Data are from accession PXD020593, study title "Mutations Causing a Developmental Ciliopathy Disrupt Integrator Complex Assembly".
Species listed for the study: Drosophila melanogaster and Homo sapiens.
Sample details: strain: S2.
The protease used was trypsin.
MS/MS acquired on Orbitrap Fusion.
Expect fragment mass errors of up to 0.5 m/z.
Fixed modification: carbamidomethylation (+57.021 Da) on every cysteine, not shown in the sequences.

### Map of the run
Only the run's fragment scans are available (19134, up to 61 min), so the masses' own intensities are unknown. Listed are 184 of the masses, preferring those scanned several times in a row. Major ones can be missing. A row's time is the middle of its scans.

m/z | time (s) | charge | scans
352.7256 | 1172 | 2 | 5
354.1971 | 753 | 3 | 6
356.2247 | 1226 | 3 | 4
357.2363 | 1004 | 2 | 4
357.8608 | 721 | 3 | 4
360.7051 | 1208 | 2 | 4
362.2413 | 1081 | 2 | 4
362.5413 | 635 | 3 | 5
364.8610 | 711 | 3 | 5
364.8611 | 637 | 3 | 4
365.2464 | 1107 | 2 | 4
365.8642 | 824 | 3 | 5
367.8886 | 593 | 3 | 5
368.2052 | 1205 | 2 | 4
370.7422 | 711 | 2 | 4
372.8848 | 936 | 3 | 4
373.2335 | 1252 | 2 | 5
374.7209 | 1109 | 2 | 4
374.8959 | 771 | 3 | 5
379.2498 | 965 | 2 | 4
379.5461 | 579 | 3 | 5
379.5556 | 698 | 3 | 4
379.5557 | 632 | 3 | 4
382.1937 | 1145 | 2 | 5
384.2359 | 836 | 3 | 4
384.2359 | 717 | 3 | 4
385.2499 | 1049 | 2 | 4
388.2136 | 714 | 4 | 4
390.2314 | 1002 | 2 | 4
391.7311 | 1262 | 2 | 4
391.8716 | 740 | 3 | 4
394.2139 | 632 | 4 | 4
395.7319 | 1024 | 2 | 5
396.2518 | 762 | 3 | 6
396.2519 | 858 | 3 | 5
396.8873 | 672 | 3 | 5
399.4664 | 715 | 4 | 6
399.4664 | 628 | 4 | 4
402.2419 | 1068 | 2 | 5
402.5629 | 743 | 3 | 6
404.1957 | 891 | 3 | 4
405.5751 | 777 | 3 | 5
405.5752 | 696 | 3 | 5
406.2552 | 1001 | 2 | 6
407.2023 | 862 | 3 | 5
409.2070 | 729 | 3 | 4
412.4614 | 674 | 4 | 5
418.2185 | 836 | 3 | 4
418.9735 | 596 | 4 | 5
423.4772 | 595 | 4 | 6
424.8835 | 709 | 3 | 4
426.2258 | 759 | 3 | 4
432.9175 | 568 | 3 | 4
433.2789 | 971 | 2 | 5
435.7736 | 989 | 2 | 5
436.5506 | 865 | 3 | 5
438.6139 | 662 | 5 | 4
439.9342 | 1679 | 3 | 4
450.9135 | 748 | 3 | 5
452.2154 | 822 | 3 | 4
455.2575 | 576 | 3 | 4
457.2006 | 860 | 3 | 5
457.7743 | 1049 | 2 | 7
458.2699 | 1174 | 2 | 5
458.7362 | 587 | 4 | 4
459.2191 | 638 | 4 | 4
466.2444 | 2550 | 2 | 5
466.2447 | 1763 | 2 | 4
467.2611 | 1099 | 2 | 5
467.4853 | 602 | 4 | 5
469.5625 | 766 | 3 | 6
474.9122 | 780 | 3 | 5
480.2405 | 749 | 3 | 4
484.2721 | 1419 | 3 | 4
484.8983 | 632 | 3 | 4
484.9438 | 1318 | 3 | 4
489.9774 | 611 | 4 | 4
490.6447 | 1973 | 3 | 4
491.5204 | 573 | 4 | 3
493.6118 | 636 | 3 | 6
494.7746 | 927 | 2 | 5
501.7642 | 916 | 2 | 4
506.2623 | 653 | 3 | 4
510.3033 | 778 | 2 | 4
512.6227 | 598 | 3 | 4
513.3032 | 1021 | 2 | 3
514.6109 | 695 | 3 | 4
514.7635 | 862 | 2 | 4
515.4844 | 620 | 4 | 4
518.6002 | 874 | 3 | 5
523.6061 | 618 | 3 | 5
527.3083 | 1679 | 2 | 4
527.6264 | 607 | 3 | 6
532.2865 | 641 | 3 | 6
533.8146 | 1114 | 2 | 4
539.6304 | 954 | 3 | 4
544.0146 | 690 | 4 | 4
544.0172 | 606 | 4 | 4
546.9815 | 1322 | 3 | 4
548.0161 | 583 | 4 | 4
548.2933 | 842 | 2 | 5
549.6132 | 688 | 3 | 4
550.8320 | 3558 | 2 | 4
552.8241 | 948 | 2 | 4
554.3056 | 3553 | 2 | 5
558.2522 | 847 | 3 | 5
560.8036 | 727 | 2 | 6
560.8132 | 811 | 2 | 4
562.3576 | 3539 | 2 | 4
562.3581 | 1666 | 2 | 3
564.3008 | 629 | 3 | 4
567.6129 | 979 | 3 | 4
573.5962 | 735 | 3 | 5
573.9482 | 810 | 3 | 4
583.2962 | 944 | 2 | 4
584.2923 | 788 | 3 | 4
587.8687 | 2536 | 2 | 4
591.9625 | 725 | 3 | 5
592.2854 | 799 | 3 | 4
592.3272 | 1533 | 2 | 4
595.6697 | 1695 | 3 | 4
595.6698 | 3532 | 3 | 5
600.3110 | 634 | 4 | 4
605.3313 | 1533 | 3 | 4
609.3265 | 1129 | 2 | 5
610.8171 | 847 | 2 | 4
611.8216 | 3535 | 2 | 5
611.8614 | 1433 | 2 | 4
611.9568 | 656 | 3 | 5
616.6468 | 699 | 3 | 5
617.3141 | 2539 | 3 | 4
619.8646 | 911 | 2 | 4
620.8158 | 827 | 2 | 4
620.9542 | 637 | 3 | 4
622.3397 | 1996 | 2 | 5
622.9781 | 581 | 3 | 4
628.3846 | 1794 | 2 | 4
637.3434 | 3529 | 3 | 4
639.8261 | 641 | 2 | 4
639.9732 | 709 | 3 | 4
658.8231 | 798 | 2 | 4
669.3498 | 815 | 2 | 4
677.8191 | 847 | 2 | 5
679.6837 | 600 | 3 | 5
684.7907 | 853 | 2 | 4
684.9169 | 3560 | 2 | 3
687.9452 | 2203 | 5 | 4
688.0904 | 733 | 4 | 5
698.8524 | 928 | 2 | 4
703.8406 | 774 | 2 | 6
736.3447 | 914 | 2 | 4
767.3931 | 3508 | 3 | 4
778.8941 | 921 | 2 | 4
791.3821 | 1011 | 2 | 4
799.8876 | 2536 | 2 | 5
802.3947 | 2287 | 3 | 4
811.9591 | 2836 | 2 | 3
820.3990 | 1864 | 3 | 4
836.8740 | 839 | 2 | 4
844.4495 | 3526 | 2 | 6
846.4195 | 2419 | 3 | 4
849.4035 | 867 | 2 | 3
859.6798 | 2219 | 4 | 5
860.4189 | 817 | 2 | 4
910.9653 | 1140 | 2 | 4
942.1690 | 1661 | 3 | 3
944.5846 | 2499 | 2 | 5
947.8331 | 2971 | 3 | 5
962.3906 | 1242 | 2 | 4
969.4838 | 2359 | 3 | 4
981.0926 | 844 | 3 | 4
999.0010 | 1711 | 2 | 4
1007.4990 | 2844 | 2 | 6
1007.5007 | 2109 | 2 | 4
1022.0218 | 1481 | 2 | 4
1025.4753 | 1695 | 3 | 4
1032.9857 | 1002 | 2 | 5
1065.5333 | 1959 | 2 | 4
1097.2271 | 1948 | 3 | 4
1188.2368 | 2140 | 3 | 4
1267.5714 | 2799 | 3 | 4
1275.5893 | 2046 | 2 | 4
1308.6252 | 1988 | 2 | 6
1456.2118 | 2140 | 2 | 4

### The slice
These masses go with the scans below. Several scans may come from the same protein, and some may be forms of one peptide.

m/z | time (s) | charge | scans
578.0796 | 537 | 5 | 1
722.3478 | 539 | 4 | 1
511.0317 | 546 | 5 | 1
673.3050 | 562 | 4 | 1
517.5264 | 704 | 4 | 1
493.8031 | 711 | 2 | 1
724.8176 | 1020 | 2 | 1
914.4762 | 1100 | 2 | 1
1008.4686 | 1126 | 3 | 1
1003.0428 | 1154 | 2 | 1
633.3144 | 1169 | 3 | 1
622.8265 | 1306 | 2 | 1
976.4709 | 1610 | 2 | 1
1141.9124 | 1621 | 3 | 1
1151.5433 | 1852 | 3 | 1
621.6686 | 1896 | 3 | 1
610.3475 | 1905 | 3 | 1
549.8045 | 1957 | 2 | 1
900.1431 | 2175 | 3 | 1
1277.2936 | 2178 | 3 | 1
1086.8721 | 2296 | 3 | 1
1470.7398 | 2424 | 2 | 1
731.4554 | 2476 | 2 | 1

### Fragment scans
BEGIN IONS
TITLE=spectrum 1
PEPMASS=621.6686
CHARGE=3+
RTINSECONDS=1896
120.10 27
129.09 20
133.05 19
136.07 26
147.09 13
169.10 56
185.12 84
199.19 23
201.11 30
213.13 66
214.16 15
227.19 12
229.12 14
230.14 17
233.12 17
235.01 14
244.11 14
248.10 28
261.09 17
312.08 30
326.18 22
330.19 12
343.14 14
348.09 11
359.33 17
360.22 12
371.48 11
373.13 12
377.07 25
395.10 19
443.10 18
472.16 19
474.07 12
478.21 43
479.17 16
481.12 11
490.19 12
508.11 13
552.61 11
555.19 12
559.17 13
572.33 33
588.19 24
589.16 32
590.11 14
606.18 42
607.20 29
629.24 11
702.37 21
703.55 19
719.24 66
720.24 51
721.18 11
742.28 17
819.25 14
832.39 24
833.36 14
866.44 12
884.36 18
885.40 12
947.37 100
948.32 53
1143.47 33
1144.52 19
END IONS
Peak annotations: imm F (120.10) | y1 (147.09) | a2 (185.12) | b2 (213.13) | y2 (248.10) | b3 (326.18) | y3 (377.07) | y8²⁺ (474.07) | y4 (478.21) | y4 13C (479.17) | y10²⁺ (572.33) | y5-H2O (588.19) | y5-NH3 (589.16) | y5-NH3 13C (590.11) | y5 (606.18) | b11²⁺ (629.24) | y6 (719.24) | y7 (832.39) | y7 13C (833.36) | y15-H2O²⁺ (866.44) | y8 (947.37) | y8 13C (948.32) | y10 (1143.47)
Sequences that fit:
1. IVIFSCPVDIIQTETK (0.99)
From: T-complex protein 1 subunit theta (CCT8, Q7K3J0)

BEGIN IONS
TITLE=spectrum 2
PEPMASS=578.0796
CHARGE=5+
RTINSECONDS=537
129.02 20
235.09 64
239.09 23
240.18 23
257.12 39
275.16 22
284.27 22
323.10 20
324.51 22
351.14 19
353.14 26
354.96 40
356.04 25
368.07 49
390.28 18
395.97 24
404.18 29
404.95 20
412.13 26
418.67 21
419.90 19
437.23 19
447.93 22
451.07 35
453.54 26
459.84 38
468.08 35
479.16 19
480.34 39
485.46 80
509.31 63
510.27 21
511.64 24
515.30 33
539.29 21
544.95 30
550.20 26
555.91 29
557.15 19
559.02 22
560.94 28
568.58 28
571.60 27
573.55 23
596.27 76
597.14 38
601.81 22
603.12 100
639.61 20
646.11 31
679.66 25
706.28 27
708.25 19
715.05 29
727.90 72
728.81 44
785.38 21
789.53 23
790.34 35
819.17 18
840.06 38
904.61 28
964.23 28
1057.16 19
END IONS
Peak annotations: a2 or y1-H2O (129.02) | y2-H2O (257.12) | y2 (275.16) | a4 (353.14) | b8²⁺ (404.18) | y3 (412.13) | b5 (468.08) | y13³⁺ (485.46) | y4 (509.31) | y4 13C (510.27) | b6 or b11²⁺ (596.27) | y5 (646.11) | y13²⁺ (727.90) | y7 (790.34) | y9 (964.23)
Sequences that fit:
1. VGSHSQPNQQQQLPHQQSSSGHPHQK (0.99)
From: Protein split ends (spen, Q8SX83)

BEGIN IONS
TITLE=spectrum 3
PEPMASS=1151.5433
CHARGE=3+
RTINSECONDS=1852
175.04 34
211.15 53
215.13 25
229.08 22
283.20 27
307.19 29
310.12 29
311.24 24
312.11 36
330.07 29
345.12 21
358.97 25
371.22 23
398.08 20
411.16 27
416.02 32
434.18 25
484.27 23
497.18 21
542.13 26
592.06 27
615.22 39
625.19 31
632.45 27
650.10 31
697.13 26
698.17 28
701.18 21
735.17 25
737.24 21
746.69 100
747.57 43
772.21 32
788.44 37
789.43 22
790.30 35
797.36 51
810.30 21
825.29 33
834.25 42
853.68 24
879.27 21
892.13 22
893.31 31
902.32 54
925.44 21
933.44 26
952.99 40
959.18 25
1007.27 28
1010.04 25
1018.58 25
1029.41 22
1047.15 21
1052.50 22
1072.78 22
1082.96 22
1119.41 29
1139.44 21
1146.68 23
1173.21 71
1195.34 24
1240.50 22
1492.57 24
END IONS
Peak annotations: b2 (175.04) | y2 (307.19) | b4-H2O (345.12) | b5-H2O (416.02) | b5 (434.18) | b7 (650.10) | y6 (697.13) | y12²⁺ (698.17) | b8 (737.24) | y13²⁺ (746.69) | b9-H2O (790.30) | y14²⁺ (797.36) | b17²⁺ (825.29) | y7 (834.25) | b10 (879.27) | y16²⁺ (902.32) | y8 (933.44) | y17²⁺ (952.99) | b11 (1007.27) | y18²⁺ (1018.58) | b21²⁺ (1029.41) | b22²⁺ (1072.78) | y21²⁺ (1173.21) | y10 (1195.34) | y13 (1492.57)
Sequences that fit:
1. SSSTADTSAAQTPLVMTPLTPSIFDVHSSSECK (0.99)
From: Protein split ends (spen, Q8SX83)

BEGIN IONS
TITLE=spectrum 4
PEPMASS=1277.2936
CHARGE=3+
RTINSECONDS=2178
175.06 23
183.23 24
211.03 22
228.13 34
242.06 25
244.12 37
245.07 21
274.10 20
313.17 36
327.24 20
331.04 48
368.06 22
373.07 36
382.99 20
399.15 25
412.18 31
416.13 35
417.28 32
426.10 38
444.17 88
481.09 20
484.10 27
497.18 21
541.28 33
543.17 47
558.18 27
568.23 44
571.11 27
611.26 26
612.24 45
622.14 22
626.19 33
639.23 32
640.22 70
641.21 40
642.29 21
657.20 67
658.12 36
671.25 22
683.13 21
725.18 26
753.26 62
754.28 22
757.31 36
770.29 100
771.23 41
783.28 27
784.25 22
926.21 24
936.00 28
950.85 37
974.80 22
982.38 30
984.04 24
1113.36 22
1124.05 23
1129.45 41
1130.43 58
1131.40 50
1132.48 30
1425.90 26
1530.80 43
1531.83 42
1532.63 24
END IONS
Peak annotations: y1 (175.06) | b3 (274.10) | b4 (331.04) | y3-H2O (399.15) | b5-H2O (426.10) | b5 (444.17) | y8²⁺ (497.18) | b6 (543.17) | b13²⁺ (611.26) | b7-H2O (639.23) | b7-NH3 (640.22) | b7 (657.20) | b7 13C (658.12) | y17³⁺ (683.13) | b8-NH3 (753.26) | b8-NH3 13C (754.28) | b8 (770.29) | b8 13C (771.23) | y25³⁺ (950.85) | y16²⁺ (974.80) | b20-H2O²⁺ or y26-H2O³⁺ (982.38) | y30³⁺ (1129.45) | y25²⁺ (1425.90) | y27²⁺ (1530.80)
Sequences that fit:
1. MAAGIVNIPIPGSEQAAYVVHIFPSCDFANENLER (0.90)
From: Protein split ends (spen, Q8SX83)

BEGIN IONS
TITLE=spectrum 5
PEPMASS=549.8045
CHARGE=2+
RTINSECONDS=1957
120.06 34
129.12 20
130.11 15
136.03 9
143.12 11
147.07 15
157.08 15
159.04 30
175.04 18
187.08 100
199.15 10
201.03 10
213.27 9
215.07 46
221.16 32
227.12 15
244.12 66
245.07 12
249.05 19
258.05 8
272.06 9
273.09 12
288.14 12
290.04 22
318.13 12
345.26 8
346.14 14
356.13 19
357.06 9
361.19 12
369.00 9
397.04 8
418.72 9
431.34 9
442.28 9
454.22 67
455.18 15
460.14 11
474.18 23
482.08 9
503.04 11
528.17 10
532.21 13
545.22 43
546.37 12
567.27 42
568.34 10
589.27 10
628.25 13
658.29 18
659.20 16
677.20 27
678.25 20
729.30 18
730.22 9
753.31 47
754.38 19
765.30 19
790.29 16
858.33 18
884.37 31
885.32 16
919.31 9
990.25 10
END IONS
Peak annotations: y1 (147.07) | imm W (159.04) | a2 (187.08) | b2 (215.07) | y2 (244.12) | a3 (318.13) | b3 (346.14) | y4 (454.22) | y4 13C (455.18) | b4 (532.21) | y5 (567.27) | y5 13C (568.34) | y6 (753.31) | y6 13C (754.38) | y7 (884.37) | y7 13C (885.32)
Sequences that fit:
1. DVMWLPLPK (0.99)
From: Protein split ends (spen, Q8SX83)

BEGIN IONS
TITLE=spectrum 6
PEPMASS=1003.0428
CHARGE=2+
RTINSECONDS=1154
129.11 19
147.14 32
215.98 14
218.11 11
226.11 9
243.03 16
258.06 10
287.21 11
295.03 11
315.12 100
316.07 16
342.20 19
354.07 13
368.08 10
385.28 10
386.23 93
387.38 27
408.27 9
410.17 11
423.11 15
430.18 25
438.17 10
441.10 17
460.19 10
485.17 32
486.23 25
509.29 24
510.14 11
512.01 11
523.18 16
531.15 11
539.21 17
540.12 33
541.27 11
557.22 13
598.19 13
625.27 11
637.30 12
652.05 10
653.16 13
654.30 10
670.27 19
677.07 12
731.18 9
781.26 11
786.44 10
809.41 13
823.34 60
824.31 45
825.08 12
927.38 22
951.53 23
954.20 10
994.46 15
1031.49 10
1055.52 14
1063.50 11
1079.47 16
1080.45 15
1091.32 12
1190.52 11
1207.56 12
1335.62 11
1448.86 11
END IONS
Peak annotations: y1-H2O (129.11) | y1 (147.14) | y2 (218.11) | b3-NH3 (226.11) | b3 (243.03) | y3 (315.12) | y4-H2O (368.08) | y4 (386.23) | y4 13C (387.38) | a5 (430.18) | b5-NH3 (441.10) | y5 (485.17) | b6-H2O (539.21) | b6-NH3 or y10²⁺ (540.12) | b6 (557.22) | y6 (598.19) | b7-NH3 (653.16) | b7 (670.27) | b8-NH3 (781.26) | y8 (823.34) | y9 (951.53) | y10 (1079.47) | y11-NH3 (1190.52) | y11 (1207.56) | y12 (1335.62) | y13 (1448.86)
Sequences that fit:
1. GNASQVIQQQQPQIVAPAK (0.99)
From: Protein split ends (spen, Q8SX83)

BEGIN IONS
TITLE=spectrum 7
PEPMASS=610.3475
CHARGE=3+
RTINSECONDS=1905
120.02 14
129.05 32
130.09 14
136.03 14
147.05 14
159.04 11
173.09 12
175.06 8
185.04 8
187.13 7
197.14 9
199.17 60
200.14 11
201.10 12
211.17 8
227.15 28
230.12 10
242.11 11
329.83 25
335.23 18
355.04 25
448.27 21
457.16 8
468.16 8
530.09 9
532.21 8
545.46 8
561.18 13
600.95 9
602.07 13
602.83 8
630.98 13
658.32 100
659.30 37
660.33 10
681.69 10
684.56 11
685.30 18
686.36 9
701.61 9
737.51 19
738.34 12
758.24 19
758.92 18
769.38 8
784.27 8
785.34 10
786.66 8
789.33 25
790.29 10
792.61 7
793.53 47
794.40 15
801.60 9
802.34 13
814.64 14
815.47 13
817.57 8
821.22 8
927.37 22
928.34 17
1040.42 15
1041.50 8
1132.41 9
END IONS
Peak annotations: y1-H2O (129.05) | y1 (147.05) | a2 (199.17) | b2 (227.15) | y6²⁺ (329.83) | y3 (335.23) | b3 (355.04) | y4 (448.27) | b4 (468.16) | y5 (561.18) | y11²⁺ (630.98) | y6 (658.32) | y6 13C (659.30) | y12²⁺ (681.69) | a7 (784.27) | y7 (789.33) | y7 13C (790.29) | y14²⁺ (802.34) | b8 (927.37) | b9 (1040.42) | b9 13C (1041.50) | y10 (1132.41)
Sequences that fit:
1. LLQLTKDDIMPLLGMK (0.99)
From: Polycomb protein Sfmbt (Sfmbt, Q9VK33)

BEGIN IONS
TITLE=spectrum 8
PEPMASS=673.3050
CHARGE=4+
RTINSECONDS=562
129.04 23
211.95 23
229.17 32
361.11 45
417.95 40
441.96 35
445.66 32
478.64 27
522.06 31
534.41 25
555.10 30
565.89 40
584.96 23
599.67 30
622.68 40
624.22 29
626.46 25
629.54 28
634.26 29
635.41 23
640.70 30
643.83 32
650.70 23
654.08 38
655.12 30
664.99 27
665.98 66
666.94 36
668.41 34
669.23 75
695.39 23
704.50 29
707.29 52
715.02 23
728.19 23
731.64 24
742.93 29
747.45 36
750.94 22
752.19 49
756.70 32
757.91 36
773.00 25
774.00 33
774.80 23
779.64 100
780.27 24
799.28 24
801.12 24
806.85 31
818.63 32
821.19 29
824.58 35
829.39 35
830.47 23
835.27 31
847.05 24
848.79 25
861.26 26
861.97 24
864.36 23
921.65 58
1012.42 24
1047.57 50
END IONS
Peak annotations: none
Sequences that fit: not identified

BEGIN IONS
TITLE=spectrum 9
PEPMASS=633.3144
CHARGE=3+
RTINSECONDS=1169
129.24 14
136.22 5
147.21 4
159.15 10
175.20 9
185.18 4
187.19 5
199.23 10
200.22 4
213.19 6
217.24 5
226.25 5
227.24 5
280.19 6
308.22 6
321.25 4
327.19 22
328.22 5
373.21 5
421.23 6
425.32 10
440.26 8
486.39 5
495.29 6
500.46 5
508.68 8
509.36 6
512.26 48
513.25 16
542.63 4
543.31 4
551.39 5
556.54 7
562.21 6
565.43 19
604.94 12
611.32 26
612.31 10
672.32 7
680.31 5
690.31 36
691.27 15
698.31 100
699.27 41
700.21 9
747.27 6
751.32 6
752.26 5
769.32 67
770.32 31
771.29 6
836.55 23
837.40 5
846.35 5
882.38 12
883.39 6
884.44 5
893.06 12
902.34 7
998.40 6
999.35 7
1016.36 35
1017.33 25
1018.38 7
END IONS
Peak annotations: imm Y (136.22) | y1 (175.20) | b2 (226.25) | b3 (373.21) | y3 (425.32) | b9²⁺ (508.68) | y4 (512.26) | y4 13C (513.25) | b5-H2O (543.31) | b10²⁺ (565.43) | y11²⁺ (604.94) | y5 (611.32) | y5 13C (612.31) | b6-H2O (672.32) | y6-H2O (680.31) | b6 (690.31) | b6 13C (691.27) | y6 (698.31) | y6 13C (699.27) | y7-H2O (751.32) | y7 (769.32) | y7 13C (770.32) | y8 (882.38) | y8 13C (883.39) | b8 (902.34) | b9-H2O (998.40) | b9 (1016.36) | b9 13C (1017.33)
Sequences that fit:
1. KPFSTEPN[Deamidated]NLASVSSYR (0.70)
2. KPFSTEPNN[Deamidated]LASVSSYR (0.25)
The fragments leave the site open.
From: Large ribosomal subunit protein eL28 (RpL28, Q9VZS5)

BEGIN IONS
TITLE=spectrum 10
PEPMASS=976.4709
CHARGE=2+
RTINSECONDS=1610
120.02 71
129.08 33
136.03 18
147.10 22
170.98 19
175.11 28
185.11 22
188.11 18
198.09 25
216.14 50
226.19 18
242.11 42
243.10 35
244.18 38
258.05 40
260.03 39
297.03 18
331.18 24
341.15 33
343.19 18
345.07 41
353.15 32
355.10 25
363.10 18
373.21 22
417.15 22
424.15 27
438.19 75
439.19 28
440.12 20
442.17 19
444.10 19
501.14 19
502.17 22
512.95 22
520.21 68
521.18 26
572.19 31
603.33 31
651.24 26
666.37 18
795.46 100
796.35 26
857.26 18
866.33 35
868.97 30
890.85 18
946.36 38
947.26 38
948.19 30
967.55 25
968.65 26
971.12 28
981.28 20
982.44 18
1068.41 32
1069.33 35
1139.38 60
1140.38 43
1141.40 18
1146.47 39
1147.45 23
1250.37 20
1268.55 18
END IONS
Peak annotations: imm F (120.02) | b2 (170.98) | y1 (175.11) | b3 (242.11) | b4-H2O (355.10) | b4 (373.21) | b5 (501.14) | y4-H2O (502.17) | y4 (520.21) | y4 13C (521.18) | b6 (572.19) | y5 (651.24) | y7 (866.33) | precursor-H2O²⁺ (967.55) | y8 (981.28) | y9 (1068.41) | y10 (1139.38) | y10 13C (1140.38)
Sequences that fit:
1. IGAMQALQASDSQMPFTR (0.99)
From: Over compensating males, isoform A (ocm, Q9W198)

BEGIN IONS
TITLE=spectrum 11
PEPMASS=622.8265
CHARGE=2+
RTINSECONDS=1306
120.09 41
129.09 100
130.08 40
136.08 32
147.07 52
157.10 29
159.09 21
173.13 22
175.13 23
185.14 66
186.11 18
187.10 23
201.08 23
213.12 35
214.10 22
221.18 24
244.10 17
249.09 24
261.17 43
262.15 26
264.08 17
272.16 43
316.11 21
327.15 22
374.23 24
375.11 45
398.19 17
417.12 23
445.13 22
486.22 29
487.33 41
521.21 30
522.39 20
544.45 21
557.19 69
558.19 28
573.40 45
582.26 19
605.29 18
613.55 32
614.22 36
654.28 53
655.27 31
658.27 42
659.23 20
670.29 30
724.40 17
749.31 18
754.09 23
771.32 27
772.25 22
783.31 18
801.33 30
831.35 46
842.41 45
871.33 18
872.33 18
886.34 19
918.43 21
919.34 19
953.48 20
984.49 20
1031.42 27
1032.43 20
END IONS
Peak annotations: imm F (120.09) | a2 (129.09) | y1 (147.07) | b2 (157.10) | a3 or y2-NH3 (244.10) | y2 (261.17) | b3 (272.16) | y3 (374.23) | y8²⁺ (487.33) | y4 (521.21) | y10²⁺ (573.40) | precursor-H2O²⁺ (614.22) | y5 (658.27) | y5 13C (659.23) | b7 (724.40) | y6 (771.32) | y7 (842.41) | b8 (871.33) | b9 (984.49)
Sequences that fit:
1. VGDMALHFLNK (0.99)
From: T-complex protein 1 subunit theta (CCT8, Q7K3J0)

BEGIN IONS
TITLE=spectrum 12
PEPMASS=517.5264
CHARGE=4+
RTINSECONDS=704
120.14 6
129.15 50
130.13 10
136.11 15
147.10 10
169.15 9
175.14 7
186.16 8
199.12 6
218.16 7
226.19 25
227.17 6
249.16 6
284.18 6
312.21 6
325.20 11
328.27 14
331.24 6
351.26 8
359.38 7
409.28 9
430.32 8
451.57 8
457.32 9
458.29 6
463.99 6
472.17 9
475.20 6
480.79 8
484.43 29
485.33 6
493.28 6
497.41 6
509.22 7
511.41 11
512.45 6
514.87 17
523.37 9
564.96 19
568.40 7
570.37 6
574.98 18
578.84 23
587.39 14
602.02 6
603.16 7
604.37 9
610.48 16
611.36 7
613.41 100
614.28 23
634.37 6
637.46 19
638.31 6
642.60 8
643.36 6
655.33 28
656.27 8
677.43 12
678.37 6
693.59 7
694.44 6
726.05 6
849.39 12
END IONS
Peak annotations: y1-H2O (129.15) | y1 (147.10) | a2 (186.16) | y2 (218.16) | b6²⁺ (325.20) | y6²⁺ (328.27) | y3 (331.24) | b3 (351.26) | y4 (430.32) | b9²⁺ (514.87) | b10²⁺ (578.84) | y6-H2O (637.46) | y6-H2O 13C (638.31) | y6 (655.33) | y6 13C (656.27)
Sequences that fit:
1. NVHLNAHQNQQQPQVIAK (0.99)
From: Protein split ends (spen, Q8SX83)

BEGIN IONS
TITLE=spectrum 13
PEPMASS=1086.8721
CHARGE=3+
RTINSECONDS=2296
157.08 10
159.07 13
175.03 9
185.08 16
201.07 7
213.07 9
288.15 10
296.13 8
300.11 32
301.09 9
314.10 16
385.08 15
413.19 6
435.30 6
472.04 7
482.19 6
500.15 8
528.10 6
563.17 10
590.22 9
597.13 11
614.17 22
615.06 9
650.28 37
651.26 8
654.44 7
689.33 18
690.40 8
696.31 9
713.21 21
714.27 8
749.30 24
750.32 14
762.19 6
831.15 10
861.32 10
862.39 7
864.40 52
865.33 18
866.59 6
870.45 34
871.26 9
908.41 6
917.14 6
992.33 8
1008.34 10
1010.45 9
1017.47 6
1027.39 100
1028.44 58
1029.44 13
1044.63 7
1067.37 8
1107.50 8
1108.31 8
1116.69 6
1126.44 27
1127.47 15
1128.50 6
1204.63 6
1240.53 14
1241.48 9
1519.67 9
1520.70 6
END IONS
Peak annotations: a2 (157.08) | imm W (159.07) | y1 (175.03) | b2 (185.08) | y2 (288.15) | b3 (300.11) | b4 (413.19) | y3 (435.30) | a5 (500.15) | b5 (528.10) | y4 (563.17) | b11²⁺ (590.22) | b6-H2O (597.13) | y5 (650.28) | y5 13C (651.26) | b12²⁺ (654.44) | y6 (749.30) | y6 13C (750.32) | b8 (831.15) | y14-H2O²⁺ (861.32) | y7 (864.40) | y7 13C (865.33) | b16²⁺ (866.59) | y14²⁺ (870.45) | b17²⁺ (917.14) | y8-NH3 or b18²⁺ (1010.45) | y8 (1027.39) | y8 13C (1028.44) | b19²⁺ (1067.37) | b20-H2O²⁺ (1107.50) | b20²⁺ (1116.69) | y9 (1126.44) | y9 13C (1127.47) | y10 (1240.53) | y10 13C (1241.48) | b14 (1519.67) | b14 13C (1520.70)
Sequences that fit:
1. LADIDSSEPHLELVPDTWNVYDVSQFLR (0.99)
From: Polycomb protein Sfmbt (Sfmbt, Q9VK33)

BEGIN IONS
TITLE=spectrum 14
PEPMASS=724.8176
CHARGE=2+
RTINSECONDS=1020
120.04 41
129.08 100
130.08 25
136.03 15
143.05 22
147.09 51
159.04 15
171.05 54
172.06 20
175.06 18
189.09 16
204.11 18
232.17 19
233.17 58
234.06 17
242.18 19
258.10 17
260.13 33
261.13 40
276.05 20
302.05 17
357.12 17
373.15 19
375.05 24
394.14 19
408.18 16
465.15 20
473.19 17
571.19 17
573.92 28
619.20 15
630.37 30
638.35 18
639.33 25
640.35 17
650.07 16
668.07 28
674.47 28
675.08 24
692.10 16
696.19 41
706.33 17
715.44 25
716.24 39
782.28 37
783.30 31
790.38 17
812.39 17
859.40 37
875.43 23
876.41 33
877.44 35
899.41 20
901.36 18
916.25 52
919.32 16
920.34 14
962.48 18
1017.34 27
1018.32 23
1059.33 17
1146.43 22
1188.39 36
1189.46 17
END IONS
Peak annotations: imm F (120.04) | y1-H2O (129.08) | imm Y (136.03) | y1 (147.09) | a2 (233.17) | y2 (234.06) | b2 (261.13) | y3 (394.14) | y4 (465.15) | y6 (696.19) | precursor-H2O²⁺ (716.24) | y7 (859.40) | y8 (916.25) | y9 (1017.34) | y11 (1188.39) | y11 13C (1189.46)
Sequences that fit:
1. LFGNTGYCAACSK (0.99)
From: Beadex, isoform D (Bx, M9PI02)

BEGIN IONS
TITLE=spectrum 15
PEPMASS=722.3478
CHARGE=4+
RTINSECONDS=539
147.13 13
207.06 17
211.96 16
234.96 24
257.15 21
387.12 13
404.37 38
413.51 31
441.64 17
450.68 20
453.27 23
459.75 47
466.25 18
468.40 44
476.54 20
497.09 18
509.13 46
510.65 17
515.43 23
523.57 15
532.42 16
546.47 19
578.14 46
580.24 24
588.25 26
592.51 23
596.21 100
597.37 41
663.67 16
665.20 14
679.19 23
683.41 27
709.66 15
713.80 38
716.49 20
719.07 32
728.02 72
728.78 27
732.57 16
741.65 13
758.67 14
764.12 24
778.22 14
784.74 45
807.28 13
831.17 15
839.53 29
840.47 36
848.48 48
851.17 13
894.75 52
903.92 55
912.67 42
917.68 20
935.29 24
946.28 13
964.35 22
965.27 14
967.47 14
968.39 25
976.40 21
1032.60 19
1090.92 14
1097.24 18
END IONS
The same neutral mass as scan 2, in a different charge state and at about the same time. Recurring here: that scan's b8²⁺, y4, y9 and y13²⁺.
Peak annotations: y1 (147.13) | y2-H2O (257.15) | b8²⁺ (404.37) | b9²⁺ or b5 (468.40) | y4 (509.13) | b10²⁺ (532.42) | b6-H2O (578.14) | b6 (596.21) | b6 13C (597.37) | y13²⁺ (728.02) | y14²⁺ (784.74) | b8 (807.28) | y15²⁺ (848.48) | y16²⁺ (912.67) | b9 (935.29) | y9 (964.35) | y9 13C (965.27) | y17²⁺ (976.40)
Sequences that fit:
1. VGSHSQPNQQQQLPHQQSSSGHPHQK (0.99)
From: Protein split ends (spen, Q8SX83)

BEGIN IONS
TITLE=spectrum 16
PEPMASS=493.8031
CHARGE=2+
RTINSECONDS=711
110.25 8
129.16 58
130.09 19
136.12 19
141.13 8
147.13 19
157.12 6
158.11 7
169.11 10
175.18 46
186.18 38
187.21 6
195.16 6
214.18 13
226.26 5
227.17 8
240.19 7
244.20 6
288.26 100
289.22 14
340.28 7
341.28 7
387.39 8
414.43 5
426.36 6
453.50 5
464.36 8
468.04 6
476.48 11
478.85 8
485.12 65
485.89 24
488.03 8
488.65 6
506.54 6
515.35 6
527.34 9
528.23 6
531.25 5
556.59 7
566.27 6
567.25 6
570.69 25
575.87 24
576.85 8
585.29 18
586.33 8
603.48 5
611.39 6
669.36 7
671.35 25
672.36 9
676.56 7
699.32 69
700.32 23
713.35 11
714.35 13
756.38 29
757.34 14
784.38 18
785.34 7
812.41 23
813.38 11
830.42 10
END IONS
Peak annotations: a2 (147.13) | y1 or b2 (175.18) | y2 (288.26) | precursor-H2O²⁺ (485.12) | b5 (515.35) | y5 (585.29) | y5 13C (586.33) | b6-NH3 (611.39) | b7 (699.32) | b7 13C (700.32) | b8 or y7 (812.41)
Sequences that fit:
1. SSNLLLALR (0.80)
2. RRTWVIR (0.05)
The fragments do not clearly separate these candidates.
From: Solute carrier organic anion transporter family member (Oatp58Db-RA, C4XVL1), if the peptide is right

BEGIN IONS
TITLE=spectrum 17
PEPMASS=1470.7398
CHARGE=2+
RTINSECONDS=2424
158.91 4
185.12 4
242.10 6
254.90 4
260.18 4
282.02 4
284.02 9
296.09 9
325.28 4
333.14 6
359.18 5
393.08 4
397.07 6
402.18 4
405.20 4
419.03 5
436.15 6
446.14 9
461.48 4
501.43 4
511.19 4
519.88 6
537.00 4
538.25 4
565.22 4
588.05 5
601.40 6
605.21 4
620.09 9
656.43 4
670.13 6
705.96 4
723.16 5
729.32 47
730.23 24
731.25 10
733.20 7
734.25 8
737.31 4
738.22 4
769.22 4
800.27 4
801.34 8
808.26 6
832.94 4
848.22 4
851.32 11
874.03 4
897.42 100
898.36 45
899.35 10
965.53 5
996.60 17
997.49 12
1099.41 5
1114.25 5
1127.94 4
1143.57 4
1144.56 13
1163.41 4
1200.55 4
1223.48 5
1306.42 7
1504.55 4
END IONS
Peak annotations: imm W (158.91) | a2 (185.12) | b3-H2O (296.09) | y3 (333.14) | y4 (446.14) | y6 (729.32) | y6 13C (730.23) | y7 (800.27) | b8 (851.32) | y8 (897.42) | y8 13C (898.36) | y9 (996.60) | y9 13C (997.49) | y10 (1143.57) | y19-H2O²⁺ (1144.56)
Sequences that fit:
1. IVTASYTDLQDYTYYFVPAPWLSVK (0.90)
From: AP-2 complex subunit alpha (AP-2alpha, P91926)

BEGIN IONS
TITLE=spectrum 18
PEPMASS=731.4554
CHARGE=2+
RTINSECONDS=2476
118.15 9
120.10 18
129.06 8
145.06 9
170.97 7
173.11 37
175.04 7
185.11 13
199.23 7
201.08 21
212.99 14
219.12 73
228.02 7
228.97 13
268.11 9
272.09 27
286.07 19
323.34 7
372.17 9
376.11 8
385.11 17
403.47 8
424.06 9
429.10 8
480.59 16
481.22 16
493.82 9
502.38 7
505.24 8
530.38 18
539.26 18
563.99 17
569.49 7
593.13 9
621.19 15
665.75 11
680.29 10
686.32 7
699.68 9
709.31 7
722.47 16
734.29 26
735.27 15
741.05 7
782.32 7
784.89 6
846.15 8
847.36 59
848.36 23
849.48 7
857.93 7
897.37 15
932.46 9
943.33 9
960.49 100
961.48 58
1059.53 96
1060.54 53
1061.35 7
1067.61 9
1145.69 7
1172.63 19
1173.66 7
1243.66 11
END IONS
Peak annotations: y1 (118.15) | b2 (170.97) | y2-H2O (201.08) | y2 (219.12) | a3 or y3-H2O (272.09) | a4 or y4-H2O (385.11) | y5 (502.38) | b10²⁺ (530.38) | b6 (621.19) | precursor-H2O²⁺ (722.47) | b7 (734.29) | b7 13C (735.27) | b8 (847.36) | b8 13C (848.36) | a9 (932.46) | b9 (960.49) | b9 13C (961.48) | b10 (1059.53) | b10 13C (1060.54) | b11 (1172.63) | b11 13C (1173.66) | b12 (1243.66)
Sequences that fit:
1. VAELAHLLIVIATV (0.99)
From: Protein split ends (spen, Q8SX83)

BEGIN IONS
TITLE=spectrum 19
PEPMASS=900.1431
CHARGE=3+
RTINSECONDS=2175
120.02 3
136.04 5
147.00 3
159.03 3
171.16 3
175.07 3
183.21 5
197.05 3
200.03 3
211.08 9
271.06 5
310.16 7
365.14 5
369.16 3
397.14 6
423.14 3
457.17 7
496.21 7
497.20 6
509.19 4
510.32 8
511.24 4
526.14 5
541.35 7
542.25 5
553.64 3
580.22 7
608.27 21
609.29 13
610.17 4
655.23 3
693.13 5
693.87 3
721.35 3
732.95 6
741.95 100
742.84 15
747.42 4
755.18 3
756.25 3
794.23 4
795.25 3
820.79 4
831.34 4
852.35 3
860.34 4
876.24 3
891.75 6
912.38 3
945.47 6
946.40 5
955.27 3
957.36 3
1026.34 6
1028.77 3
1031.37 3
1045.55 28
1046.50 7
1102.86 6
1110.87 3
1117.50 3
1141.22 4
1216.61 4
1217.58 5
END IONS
Peak annotations: imm F (120.02) | imm Y (136.04) | a2 (159.03) | y1 (175.07) | y3-H2O²⁺ (211.08) | b4 (397.14) | b5 (496.21) | y4-NH3 (509.19) | y4 (526.14) | y13²⁺ (741.95) | y6 (755.18) | b9 (860.34) | y9 (1026.34) | y20²⁺ (1045.55) | b12 (1117.50) | b13 (1216.61)
Sequences that fit:
1. VSPLVLPPGISGVPPFDASLNDSTYR (0.99)
From: a variant or close relative of Protein split ends (spen, Q8SX83)

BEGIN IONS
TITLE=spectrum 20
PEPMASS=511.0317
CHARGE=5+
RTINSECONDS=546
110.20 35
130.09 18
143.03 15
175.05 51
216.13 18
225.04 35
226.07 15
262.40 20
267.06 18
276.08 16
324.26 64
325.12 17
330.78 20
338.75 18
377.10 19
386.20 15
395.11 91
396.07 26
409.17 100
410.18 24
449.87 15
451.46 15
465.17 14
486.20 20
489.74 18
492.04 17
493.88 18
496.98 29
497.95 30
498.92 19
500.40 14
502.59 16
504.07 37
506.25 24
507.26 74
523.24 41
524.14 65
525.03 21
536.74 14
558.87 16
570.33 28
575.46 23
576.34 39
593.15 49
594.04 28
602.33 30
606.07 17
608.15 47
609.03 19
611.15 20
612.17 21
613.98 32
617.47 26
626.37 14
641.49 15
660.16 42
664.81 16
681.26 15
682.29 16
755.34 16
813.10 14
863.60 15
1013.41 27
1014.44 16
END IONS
Peak annotations: imm H (110.20) | y1 (175.05) | b2 (225.04) | y5²⁺ (330.78) | b4-H2O (377.10) | b4 (395.11) | b4 13C (396.07) | y3 (409.17) | y3 13C (410.18) | y12³⁺ (504.07) | b5-H2O or y4-NH3 (506.25) | y4 (523.24) | b5 (524.14) | b5 13C (525.03) | b6 (611.15) | y15³⁺ (613.98) | y10²⁺ (626.37) | y5 (660.16) | y12²⁺ (755.34) | y13²⁺ (813.10) | y14²⁺ (863.60) | y8 (1013.41)
Sequences that fit:
1. HSVAESTNTDEEHTPQQHNPHR (0.99)
From: Protein split ends (spen, Q8SX83)

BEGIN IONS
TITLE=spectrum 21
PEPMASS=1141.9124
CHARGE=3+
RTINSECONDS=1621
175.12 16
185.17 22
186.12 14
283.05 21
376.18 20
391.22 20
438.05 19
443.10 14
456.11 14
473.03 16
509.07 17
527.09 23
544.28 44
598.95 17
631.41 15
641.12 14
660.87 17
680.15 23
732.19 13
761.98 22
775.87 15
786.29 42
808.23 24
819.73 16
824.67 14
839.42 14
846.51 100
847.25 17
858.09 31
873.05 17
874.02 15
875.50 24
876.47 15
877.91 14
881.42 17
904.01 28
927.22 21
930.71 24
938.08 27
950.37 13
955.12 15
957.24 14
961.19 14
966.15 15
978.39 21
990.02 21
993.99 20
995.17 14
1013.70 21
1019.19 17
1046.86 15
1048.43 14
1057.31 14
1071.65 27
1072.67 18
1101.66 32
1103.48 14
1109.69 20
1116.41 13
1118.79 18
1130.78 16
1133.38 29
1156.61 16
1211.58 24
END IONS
Peak annotations: b2 (185.17) | y3 (376.18) | y5 (544.28) | y17²⁺ (846.51) | b17-H2O²⁺ (858.09) | y20²⁺ (990.02) | y21²⁺ (1046.86) | y22²⁺ (1103.48)
Sequences that fit:
1. AIAAAEIESYQAINSSIPSGGLPMHQTAAPATQK (0.90)
From: Protein split ends (spen, Q8SX83)

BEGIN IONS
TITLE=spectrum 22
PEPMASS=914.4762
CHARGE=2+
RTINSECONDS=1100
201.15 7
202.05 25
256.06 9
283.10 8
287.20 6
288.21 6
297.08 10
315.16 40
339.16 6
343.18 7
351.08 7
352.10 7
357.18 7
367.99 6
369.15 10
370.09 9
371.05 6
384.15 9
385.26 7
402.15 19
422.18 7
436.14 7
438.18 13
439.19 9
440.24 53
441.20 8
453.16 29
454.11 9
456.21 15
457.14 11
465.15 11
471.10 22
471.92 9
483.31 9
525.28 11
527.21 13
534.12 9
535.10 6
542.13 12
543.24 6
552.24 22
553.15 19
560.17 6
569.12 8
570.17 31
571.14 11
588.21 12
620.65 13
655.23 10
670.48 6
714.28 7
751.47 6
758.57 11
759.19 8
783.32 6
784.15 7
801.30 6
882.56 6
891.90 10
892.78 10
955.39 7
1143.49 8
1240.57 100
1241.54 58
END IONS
Peak annotations: b2 (202.05) | a3 (287.20) | b3-H2O (297.08) | b3 (315.16) | y3 (343.18) | b4-H2O (384.15) | b4 (402.15) | y4-H2O (422.18) | y4 (440.24) | y4 13C (441.20) | b5-H2O (471.10) | b5-H2O 13C (471.92) | y5 (527.21) | a6 (560.17) | b6-H2O (570.17) | b6 (588.21) | y6 (655.23) | y13²⁺ (670.48) | y9 (955.39) | y11 (1143.49) | y12 (1240.57) | y12 13C (1241.54)
Sequences that fit:
1. NSLSSVPSTSNVQSPPVK (0.99)
From: EG:100G10.6 protein (Lint-O, O76866)

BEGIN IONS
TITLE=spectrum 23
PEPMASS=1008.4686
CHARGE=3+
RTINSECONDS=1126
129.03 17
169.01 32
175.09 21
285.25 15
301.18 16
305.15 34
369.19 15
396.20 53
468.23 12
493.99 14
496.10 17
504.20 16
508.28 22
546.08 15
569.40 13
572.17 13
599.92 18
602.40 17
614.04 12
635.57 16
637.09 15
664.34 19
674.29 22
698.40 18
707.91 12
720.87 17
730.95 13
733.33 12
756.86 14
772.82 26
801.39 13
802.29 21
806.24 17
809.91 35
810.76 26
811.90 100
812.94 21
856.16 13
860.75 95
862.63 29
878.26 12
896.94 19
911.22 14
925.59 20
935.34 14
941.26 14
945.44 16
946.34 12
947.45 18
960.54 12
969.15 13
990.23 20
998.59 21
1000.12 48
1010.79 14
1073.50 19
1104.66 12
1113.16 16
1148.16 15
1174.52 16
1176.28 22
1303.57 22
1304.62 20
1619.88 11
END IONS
Peak annotations: none
Sequences that fit: no peptide assigned

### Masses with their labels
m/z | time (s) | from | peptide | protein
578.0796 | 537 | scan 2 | VGSHSQPNQQQQLPHQQSSSGHPHQK | spen
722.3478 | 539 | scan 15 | VGSHSQPNQQQQLPHQQSSSGHPHQK | spen
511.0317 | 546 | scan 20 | HSVAESTNTDEEHTPQQHNPHR | spen
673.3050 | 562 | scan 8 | unassigned | -
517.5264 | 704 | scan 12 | NVHLNAHQNQQQPQVIAK | spen
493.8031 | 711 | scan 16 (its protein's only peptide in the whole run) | SSNLLLALR (uncertain) | Oatp58Db-RA, if the peptide is right (rests on one peptide)
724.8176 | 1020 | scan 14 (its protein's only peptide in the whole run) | LFGNTGYCAACSK | Beadex, isoform D (M9PI02) (rests on one peptide)
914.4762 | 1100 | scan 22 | NSLSSVPSTSNVQSPPVK | Lint-O
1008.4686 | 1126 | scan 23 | unassigned | -
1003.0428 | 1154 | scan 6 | GNASQVIQQQQPQIVAPAK | spen
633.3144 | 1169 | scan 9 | KPFSTEPN[Deamidated]NLASVSSYR (site uncertain) | RpL28
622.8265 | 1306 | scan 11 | VGDMALHFLNK | CCT8
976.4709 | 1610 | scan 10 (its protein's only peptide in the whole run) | IGAMQALQASDSQMPFTR | ocm (rests on one peptide)
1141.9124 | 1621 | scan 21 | AIAAAEIESYQAINSSIPSGGLPMHQTAAPATQK | spen
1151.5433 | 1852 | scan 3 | SSSTADTSAAQTPLVMTPLTPSIFDVHSSSECK | spen
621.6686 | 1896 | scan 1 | IVIFSCPVDIIQTETK | CCT8
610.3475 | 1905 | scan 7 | LLQLTKDDIMPLLGMK | Sfmbt
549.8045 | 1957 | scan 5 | DVMWLPLPK | spen
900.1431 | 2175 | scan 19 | VSPLVLPPGISGVPPFDASLNDSTYR | a variant or close relative of spen
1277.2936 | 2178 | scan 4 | MAAGIVNIPIPGSEQAAYVVHIFPSCDFANENLER | spen
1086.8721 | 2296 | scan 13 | LADIDSSEPHLELVPDTWNVYDVSQFLR | Sfmbt
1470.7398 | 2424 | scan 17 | IVTASYTDLQDYTYYFVPAPWLSVK | AP-2alpha
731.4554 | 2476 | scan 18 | VAELAHLLIVIATV | spen

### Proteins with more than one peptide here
- Scans 1 and 11: 2 peptides of T-complex protein 1 subunit theta (CCT8, Q7K3J0). These scans cover residues 239-254 and 297-307 of its 546 residues.
- Scans 2, 3, 4, 5, 6, 12, 15, 18, 19, 20 and 21: 10 peptides of Protein split ends (spen, Q8SX83) or of its close relatives.
- Scans 7 and 13: 2 peptides of Polycomb protein Sfmbt (Sfmbt, Q9VK33). These scans cover residues 1123-1150 and 1171-1186 of its 1220 residues.